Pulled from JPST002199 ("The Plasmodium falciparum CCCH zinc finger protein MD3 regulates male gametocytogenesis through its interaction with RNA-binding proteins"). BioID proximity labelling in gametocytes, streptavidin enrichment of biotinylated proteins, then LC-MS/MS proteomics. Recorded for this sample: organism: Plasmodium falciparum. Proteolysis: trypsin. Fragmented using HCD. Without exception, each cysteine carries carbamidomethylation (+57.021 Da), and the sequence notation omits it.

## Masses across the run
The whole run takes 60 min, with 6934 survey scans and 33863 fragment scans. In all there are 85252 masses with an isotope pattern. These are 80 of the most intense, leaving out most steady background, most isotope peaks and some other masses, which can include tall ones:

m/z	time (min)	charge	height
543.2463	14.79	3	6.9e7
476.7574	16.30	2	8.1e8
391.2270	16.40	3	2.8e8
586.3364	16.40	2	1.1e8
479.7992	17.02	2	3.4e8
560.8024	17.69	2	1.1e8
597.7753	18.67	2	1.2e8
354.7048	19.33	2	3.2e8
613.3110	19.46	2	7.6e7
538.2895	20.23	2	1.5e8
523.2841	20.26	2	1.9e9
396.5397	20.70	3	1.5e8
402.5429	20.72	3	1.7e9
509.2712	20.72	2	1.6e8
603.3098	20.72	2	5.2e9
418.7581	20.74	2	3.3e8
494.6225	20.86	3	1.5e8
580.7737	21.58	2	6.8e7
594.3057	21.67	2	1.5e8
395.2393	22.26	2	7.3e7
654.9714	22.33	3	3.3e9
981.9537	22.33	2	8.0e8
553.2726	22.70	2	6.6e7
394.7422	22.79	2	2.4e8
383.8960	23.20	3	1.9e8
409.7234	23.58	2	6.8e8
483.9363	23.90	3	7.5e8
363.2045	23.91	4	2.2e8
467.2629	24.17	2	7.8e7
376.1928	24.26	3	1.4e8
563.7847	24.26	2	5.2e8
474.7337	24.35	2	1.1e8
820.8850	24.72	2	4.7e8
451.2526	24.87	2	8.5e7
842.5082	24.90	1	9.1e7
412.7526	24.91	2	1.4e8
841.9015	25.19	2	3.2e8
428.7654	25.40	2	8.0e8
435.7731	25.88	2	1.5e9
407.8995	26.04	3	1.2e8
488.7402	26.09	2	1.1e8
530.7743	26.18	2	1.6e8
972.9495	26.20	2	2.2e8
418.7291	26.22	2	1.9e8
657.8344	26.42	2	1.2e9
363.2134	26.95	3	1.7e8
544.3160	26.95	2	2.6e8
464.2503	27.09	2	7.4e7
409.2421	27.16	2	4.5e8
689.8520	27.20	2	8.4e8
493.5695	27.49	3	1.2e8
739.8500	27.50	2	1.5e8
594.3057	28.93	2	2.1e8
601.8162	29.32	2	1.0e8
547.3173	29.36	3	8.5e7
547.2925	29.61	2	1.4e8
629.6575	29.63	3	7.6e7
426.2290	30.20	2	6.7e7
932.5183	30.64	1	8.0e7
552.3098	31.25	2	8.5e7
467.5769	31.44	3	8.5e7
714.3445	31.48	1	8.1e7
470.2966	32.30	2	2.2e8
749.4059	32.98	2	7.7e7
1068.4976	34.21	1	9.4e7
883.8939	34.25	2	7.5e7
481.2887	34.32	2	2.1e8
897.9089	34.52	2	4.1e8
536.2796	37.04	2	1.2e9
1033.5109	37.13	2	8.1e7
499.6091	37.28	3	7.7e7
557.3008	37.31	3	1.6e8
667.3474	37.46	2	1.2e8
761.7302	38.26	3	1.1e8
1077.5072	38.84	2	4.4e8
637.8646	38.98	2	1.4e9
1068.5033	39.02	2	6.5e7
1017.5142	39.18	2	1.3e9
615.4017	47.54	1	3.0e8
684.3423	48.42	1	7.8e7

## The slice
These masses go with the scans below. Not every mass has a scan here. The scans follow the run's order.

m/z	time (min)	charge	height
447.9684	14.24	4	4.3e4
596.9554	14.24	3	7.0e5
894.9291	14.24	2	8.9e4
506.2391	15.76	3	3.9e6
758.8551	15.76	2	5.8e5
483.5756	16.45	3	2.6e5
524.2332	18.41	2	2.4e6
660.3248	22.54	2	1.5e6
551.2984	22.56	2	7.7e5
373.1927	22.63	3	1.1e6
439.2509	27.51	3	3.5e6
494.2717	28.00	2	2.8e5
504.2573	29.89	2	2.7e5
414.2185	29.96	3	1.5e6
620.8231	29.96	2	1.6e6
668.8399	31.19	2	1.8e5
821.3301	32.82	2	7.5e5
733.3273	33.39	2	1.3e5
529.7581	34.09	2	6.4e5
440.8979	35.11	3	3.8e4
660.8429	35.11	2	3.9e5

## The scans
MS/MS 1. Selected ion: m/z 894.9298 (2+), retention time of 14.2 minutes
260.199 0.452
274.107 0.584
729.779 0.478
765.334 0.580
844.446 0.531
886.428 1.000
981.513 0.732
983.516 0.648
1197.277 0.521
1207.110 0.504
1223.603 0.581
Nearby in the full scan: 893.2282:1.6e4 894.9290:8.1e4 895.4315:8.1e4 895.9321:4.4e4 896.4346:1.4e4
Ion assignments: 260.199 y2 +IK, 844.446 y7, 981.513 y8 +H, 274.107 b3 +SGE, 765.334 b13(2+), 886.428 precursor-NH3(2+)
Candidate sequences: {"SGEEYNKHVEQNNIK": "90%"}

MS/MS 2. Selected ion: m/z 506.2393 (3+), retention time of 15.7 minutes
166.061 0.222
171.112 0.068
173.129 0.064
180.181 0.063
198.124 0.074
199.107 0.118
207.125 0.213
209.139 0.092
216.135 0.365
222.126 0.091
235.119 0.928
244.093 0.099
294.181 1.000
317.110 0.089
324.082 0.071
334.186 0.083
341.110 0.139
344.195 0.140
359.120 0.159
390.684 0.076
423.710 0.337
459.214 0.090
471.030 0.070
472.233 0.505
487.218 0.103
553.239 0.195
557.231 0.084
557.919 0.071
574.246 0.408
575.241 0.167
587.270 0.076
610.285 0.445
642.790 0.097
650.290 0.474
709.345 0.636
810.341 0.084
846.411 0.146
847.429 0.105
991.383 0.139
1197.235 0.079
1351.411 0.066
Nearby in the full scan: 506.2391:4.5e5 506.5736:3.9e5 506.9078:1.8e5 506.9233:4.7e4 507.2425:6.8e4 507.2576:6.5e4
Ion assignments: 294.181 y2 +FK, 610.285 y5 +SND, 709.345 y6 +V, 846.411 y7 +H, 423.710 y7(2+), 472.233 y8(2+) +P, 587.270 y10(2+) +DD, 216.135 b2 +SK, 344.195 b3 +Q, 459.214 b4 +D, 574.246 b5 +D, 198.124 b2-H2O, 199.107 b2-NH3, 207.125 internal-PH-CO, 235.119 internal-PH, 244.093 internal-QD, 317.110 internal-SND, 334.186 internal-PHV, 359.120 internal-QDD, 487.218 internal-KQDD, 650.290 internal-PHVSND
Candidate sequences: {"SKQDDPHVSNDFK": "99%"}

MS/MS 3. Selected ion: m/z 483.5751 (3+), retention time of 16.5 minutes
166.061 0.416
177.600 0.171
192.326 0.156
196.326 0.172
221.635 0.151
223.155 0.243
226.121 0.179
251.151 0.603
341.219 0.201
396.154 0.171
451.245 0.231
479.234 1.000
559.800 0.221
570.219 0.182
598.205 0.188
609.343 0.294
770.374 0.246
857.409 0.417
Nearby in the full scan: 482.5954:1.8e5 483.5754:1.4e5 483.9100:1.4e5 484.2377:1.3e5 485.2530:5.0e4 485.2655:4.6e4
Ion assignments: 770.374 y6, 857.409 y7 +S, 251.151 b2 +IH, 479.234 b4 +NN, 223.155 a2, 396.154 internal-EEH
Candidate sequences: {"IHNNISDEEHIK": "90%"}

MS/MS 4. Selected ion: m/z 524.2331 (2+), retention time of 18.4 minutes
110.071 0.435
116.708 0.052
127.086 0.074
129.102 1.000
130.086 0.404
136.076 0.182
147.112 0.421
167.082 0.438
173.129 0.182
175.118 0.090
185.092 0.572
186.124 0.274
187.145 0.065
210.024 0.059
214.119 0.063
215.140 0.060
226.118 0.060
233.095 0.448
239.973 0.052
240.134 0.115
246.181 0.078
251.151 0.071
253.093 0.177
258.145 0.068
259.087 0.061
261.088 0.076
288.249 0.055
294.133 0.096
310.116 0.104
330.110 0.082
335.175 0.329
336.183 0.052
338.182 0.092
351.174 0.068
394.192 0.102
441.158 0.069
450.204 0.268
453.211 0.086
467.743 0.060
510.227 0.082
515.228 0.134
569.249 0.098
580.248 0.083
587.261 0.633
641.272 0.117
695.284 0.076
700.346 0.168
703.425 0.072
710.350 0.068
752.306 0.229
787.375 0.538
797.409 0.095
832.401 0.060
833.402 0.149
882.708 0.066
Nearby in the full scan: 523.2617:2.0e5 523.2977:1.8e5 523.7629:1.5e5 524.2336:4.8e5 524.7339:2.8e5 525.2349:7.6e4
Ion assignments: 147.112 y1 +K, 335.175 y3 +GM, 450.204 y4 +D, 587.261 y5 +H, 294.133 y5(2+), 700.346 y6 +I, 787.375 y7 +S, 394.192 y7(2+), 261.088 b2 +EM, 129.102 y1-H2O, 130.086 y1-NH3, 569.249 y5-H2O, 330.110 b3-H2O, 580.248 b5-H2O, 695.284 b6-H2O, 752.306 b7-H2O, 233.095 a2, 515.228 precursor-H2O(2+), 251.151 internal-IH, 253.093 internal-HD, 310.116 internal-HDG, 338.182 internal-SIH, 441.158 internal-HDGM, 453.211 internal-SIHD, 110.071 H immonium
Candidate sequences: {"EMSIHDGMK": "99%"}

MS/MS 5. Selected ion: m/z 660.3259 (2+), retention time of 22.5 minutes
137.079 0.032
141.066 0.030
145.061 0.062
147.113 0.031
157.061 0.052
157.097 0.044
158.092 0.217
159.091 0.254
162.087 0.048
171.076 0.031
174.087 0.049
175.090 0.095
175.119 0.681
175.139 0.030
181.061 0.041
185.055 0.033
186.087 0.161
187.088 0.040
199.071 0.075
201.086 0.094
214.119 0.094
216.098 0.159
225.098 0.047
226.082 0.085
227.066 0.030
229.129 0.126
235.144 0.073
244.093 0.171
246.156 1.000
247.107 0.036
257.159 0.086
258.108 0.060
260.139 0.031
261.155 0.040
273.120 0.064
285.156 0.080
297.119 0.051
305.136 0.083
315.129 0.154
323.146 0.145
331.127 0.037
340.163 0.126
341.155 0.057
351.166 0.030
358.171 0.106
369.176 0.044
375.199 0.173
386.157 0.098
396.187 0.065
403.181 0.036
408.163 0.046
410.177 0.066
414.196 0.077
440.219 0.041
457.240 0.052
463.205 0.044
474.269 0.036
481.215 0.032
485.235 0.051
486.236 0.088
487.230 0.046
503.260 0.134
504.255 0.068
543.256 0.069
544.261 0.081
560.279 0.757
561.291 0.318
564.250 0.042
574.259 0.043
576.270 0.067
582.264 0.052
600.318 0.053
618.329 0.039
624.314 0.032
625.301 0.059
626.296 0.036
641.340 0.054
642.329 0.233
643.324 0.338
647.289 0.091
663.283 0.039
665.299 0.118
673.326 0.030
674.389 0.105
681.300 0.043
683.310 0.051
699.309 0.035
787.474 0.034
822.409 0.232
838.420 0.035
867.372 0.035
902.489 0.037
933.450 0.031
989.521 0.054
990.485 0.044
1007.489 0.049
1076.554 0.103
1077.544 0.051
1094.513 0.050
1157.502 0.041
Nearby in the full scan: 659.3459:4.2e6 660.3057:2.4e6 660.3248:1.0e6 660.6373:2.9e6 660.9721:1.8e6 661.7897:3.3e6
Ion assignments: 147.113 y1 +K, 261.155 y2 +N, 375.199 y3 +N, 474.269 y4 +V, 561.291 y5 +S, 674.389 y6 +I, 787.474 y7 +I, 902.489 y8 +D, 989.521 y9 +S, 1076.554 y10 +S, 244.093 b2 +NE, 331.127 b3 +S, 358.171 y3-NH3, 457.240 y4-NH3, 226.082 b2-H2O, 227.066 b2-NH3, 216.098 a2
Candidate sequences: {"NESSDIISVNNK": "99%"}

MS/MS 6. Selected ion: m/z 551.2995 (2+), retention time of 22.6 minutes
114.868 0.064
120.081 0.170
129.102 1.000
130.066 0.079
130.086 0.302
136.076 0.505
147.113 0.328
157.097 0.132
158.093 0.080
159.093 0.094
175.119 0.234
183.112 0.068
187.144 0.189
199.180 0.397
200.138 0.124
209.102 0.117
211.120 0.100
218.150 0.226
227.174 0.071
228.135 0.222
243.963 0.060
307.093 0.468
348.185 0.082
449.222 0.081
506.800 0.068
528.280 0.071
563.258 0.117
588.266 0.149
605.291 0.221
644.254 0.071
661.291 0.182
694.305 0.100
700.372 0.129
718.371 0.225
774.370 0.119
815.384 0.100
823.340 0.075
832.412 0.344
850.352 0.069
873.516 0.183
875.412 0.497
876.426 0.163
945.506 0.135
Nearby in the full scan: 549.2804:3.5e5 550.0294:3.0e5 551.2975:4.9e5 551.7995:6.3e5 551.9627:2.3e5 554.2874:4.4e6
Ion assignments: 147.113 y1 +K, 348.185 y3 +NS, 605.291 y5 +QE, 718.371 y6 +I, 832.412 y7 +N, 945.506 y8 +I, 157.097 b2 +GV, 130.086 y1-NH3, 588.266 y5-NH3, 700.372 y6-H2O, 815.384 y7-NH3, 129.102 a2
Candidate sequences: {"GVINIQENSK": "99%"}

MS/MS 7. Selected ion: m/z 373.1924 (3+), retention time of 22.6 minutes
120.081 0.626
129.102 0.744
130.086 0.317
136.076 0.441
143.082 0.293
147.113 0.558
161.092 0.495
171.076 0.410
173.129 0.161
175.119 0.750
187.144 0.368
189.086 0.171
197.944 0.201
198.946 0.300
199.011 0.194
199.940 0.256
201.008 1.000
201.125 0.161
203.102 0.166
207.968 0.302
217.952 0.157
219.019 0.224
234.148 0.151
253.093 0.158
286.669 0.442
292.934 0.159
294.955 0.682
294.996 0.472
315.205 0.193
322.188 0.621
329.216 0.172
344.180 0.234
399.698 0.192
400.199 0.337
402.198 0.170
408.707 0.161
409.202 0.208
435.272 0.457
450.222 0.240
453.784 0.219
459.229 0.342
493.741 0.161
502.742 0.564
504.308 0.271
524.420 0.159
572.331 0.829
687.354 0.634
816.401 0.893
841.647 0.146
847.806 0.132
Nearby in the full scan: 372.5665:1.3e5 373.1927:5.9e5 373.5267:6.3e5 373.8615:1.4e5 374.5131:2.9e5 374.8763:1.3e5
Ion assignments: 175.119 y1 +R, 322.188 y2 +F, 435.272 y3 +I, 572.331 y4 +H, 286.669 y4(2+), 687.354 y5 +D, 344.180 y5(2+), 816.401 y6 +E, 408.707 y6(2+), 459.229 y7(2+) +T, 502.742 y8(2+) +S, 201.125 b2 +IS, 399.698 y6-H2O(2+), 450.222 y7-H2O(2+), 493.741 y8-H2O(2+), 173.129 a2, 161.092 internal-ST-CO, 171.076 internal-ST-H2O, 189.086 internal-ST, 253.093 internal-DH, 120.081 F immonium
Candidate sequences: {"ISTEDHIFR": "99%"}

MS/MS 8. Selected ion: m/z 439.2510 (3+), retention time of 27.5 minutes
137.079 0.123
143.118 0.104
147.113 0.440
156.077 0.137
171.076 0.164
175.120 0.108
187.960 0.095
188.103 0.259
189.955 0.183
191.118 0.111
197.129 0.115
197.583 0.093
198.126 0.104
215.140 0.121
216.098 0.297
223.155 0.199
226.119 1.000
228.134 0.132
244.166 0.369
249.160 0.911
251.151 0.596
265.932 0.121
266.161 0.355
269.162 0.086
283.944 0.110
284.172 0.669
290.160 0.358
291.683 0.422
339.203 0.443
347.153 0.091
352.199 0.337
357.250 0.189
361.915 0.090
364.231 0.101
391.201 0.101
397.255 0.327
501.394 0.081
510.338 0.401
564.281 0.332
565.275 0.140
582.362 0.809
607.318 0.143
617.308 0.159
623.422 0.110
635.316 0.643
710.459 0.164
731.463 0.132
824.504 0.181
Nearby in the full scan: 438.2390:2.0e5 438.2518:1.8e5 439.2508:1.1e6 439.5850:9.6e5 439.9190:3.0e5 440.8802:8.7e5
Ion assignments: 147.113 y1 +K, 284.172 y2 +H, 397.255 y3 +I, 510.338 y4 +I, 623.422 y5 +L, 710.459 y6 +S, 824.504 y7 +N, 391.201 b3 +YIN, 266.161 y2-H2O, 249.160 a2, 364.231 internal-IIH
Candidate sequences: {"YINTNSLIIHK": "99%"}

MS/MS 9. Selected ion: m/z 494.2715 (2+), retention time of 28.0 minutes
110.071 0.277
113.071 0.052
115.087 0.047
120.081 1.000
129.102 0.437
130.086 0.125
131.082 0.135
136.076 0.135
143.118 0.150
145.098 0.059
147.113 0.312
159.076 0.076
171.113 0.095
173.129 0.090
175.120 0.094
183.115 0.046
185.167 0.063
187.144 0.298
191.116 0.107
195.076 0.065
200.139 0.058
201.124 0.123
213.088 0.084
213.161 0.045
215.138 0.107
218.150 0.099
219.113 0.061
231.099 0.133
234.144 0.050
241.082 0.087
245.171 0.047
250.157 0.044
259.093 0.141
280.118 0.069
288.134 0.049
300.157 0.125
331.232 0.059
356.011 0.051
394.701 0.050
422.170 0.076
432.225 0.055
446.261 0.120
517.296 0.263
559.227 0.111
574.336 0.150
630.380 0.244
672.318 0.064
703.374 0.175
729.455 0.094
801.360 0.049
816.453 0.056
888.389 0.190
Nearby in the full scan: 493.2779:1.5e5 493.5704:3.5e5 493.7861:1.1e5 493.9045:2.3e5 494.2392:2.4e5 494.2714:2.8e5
Ion assignments: 147.113 y1 +K, 218.150 y2 +A, 331.232 y3 +I, 446.261 y4 +D, 517.296 y5 +A, 630.380 y6 +L, 729.455 y7 +V, 259.093 b2 +EE, 129.102 y1-H2O, 130.086 y1-NH3, 200.139 y2-H2O, 201.124 y2-NH3, 241.082 b2-H2O, 231.099 a2, 300.157 internal-LAD
Candidate sequences: {"EEVLADIAK": "65%", "EEVIADIAK": "30%"}

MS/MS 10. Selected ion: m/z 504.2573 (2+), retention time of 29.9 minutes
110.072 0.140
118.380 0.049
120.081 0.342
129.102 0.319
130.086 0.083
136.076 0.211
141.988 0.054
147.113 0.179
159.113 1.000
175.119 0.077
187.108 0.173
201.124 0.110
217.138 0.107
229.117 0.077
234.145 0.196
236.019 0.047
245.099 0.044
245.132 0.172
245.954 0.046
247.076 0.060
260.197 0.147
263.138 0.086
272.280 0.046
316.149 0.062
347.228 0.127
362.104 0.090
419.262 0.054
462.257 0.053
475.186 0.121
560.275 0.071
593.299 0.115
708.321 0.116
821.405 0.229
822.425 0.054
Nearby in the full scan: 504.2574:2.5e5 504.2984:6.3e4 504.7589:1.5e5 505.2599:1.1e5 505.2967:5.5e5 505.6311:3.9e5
Ion assignments: 147.113 y1 +K, 234.145 y2 +S, 347.228 y3 +I, 462.257 y4 +D, 593.299 y5 +M, 708.321 y6 +D, 821.405 y7 +L, 187.108 b2 +SV, 129.102 y1-H2O, 130.086 y1-NH3, 159.113 a2, 201.124 internal-IS, 229.117 internal-LD, 247.076 internal-DM, 316.149 internal-DIS, 362.104 internal-DMD, 475.186 internal-LDMD
Candidate sequences: {"SVLDMDISK": "99%"}

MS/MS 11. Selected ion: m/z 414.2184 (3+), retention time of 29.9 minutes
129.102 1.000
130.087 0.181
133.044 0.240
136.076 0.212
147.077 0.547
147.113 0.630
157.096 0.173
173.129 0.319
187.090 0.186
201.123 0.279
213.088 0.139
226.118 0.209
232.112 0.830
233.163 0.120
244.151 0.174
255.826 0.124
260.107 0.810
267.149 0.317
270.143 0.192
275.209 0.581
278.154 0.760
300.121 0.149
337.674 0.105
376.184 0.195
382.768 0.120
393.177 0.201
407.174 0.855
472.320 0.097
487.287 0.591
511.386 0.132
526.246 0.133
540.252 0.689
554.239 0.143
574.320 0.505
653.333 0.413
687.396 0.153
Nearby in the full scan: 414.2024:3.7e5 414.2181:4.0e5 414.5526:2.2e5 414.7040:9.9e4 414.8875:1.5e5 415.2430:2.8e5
Ion assignments: 147.113 y1 +K, 275.209 y2 +K, 487.287 y4 +PD, 244.151 y4(2+), 574.320 y5 +S, 687.396 y6 +I, 260.107 b2 +CV, 407.174 b3 +F, 554.239 b4 +F, 129.102 y1-H2O, 130.087 y1-NH3, 133.044 a1, 232.112 a2, 526.246 a4, 173.129 internal-IS-CO, 201.123 internal-IS, 213.088 internal-PD, 300.121 internal-SPD
Candidate sequences: {"CVFFISPDKK": "99%"}

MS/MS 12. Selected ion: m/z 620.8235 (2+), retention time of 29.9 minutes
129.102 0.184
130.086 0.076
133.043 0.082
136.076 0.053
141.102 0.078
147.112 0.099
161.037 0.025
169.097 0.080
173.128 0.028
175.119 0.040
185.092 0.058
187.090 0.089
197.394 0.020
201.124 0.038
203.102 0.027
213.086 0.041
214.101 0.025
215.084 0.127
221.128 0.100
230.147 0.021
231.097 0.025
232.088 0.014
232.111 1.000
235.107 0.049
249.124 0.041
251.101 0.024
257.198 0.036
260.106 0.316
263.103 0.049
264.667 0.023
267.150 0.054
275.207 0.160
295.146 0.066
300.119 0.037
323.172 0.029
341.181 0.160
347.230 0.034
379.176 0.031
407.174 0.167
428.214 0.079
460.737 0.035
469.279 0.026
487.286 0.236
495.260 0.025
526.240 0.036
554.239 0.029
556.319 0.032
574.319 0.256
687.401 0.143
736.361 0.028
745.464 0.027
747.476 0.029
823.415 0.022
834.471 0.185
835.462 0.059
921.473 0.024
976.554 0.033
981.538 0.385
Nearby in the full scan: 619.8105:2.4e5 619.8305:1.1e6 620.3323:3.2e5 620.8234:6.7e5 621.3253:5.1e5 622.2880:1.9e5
Same neutral mass as scan 11, in a different charge state and at about the same time. Recurring here: that scan's b2, b3, b4, y1, y2, y4, y5 and y6.
Ion assignments: 147.112 y1 +K, 275.207 y2 +K, 487.286 y4 +PD, 574.319 y5 +S, 687.401 y6 +I, 834.471 y7 +F, 981.538 y8 +F, 260.106 b2 +CV, 407.174 b3 +F, 554.239 b4 +F, 129.102 y1-H2O, 130.086 y1-NH3, 257.198 y2-H2O, 469.279 y4-H2O, 133.043 a1, 232.111 a2, 379.176 a3, 173.128 internal-IS-CO, 185.092 internal-SP, 201.124 internal-IS, 213.086 internal-PD, 267.150 internal-FF-CO, 295.146 internal-FF, 300.119 internal-SPD, 341.181 internal-PDK, 428.214 internal-SPDK, 495.260 internal-FFIS
Candidate sequences: {"CVFFISPDKK": "99%"}

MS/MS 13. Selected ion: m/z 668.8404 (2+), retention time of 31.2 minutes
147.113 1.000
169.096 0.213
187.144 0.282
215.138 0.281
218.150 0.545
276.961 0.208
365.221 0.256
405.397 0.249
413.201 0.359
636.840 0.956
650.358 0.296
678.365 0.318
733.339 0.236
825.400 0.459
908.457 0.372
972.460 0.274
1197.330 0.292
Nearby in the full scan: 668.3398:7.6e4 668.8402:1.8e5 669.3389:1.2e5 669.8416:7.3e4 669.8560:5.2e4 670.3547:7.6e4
Ion assignments: 147.113 y1 +K, 218.150 y2 +A, 365.221 y3 +F, 678.365 b6, 825.400 b7 +M(+15.99), 413.201 b7(2+), 972.460 b8 +F, 636.840 precursor-CH4SO(2+)
Candidate sequences: {"RSLSAYM(+15.99)FFAK": "99%"}

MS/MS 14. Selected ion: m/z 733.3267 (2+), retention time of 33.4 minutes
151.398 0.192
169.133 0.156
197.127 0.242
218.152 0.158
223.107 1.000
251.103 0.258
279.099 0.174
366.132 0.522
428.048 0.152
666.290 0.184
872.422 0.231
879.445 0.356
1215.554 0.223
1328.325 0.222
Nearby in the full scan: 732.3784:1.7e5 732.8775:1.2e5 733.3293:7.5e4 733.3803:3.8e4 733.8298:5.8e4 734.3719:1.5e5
Ion assignments: 872.422 y7, 1215.554 y10 +DID, 251.103 b2 +SY, 366.132 b3 +D, 223.107 a2, 279.099 internal-YD
Candidate sequences: {"SYDIDTNDTFFK": "90%"}

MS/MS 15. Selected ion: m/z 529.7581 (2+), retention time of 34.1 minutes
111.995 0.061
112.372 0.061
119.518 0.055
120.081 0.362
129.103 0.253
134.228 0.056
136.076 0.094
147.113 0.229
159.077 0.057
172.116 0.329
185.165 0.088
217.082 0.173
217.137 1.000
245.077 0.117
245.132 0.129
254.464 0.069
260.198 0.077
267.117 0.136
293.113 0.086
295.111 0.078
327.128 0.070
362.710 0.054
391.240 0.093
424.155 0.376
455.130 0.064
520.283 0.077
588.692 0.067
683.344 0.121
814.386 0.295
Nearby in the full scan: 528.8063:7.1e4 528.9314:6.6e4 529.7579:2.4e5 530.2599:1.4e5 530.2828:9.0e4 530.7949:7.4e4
Ion assignments: 147.113 y1 +K, 260.198 y2 +I, 391.240 y3 +M, 520.283 y4 +E, 683.344 y5 +Y, 814.386 y6 +M, 245.132 b2 +MI, 129.103 y1-H2O, 217.137 a2, 267.117 internal-MY-CO, 293.113 internal-YE, 295.111 internal-MY, 424.155 internal-MYE, 136.076 Y immonium
Candidate sequences: {"MIMYEMIK": "99%"}

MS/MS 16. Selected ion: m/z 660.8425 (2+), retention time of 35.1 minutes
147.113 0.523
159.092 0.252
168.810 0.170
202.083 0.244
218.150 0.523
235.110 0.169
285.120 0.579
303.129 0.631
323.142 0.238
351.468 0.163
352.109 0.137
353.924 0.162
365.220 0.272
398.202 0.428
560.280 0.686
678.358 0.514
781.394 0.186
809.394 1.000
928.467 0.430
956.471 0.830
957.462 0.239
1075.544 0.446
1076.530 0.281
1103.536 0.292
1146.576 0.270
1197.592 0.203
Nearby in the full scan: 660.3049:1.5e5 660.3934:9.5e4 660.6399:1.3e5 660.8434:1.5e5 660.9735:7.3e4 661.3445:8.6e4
Compared with scan 13, the neutral mass is about 16.00 Da lighter. The peaks in common include that scan's b6, y1, y2 and y3. Shifted by that mass: scan 13's b7 to 809.394, b8 to 956.471.
Ion assignments: 147.113 y1 +K, 218.150 y2 +A, 365.220 y3 +F, 678.358 b6, 809.394 b7 +M, 956.471 b8 +F, 1103.536 b9 +F, 1146.576 y10-H2O, 928.467 a8, 1075.544 a9, 235.110 internal-AY
Candidate sequences: {"RSLSAYMFFAK": "99%"}

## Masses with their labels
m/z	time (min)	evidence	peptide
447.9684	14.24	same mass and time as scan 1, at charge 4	SGEEYNKHVEQNNIK
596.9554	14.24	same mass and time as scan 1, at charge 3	SGEEYNKHVEQNNIK
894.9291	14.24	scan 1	SGEEYNKHVEQNNIK
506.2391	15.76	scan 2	SKQDDPHVSNDFK
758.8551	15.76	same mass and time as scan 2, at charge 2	SKQDDPHVSNDFK
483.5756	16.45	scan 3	IHNNISDEEHIK
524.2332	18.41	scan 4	EMSIHDGMK
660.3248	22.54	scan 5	NESSDIISVNNK
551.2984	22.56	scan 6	GVINIQENSK
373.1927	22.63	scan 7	ISTEDHIFR
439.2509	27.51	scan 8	YINTNSLIIHK
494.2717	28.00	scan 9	EEVLADIAK (I or L uncertain)
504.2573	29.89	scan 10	SVLDMDISK
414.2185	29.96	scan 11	CVFFISPDKK
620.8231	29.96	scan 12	CVFFISPDKK
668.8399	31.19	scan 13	RSLSAYM(+15.99)FFAK
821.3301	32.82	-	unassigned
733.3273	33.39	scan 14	SYDIDTNDTFFK
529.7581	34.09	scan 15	MIMYEMIK
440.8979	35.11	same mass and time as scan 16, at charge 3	RSLSAYMFFAK
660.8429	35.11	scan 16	RSLSAYMFFAK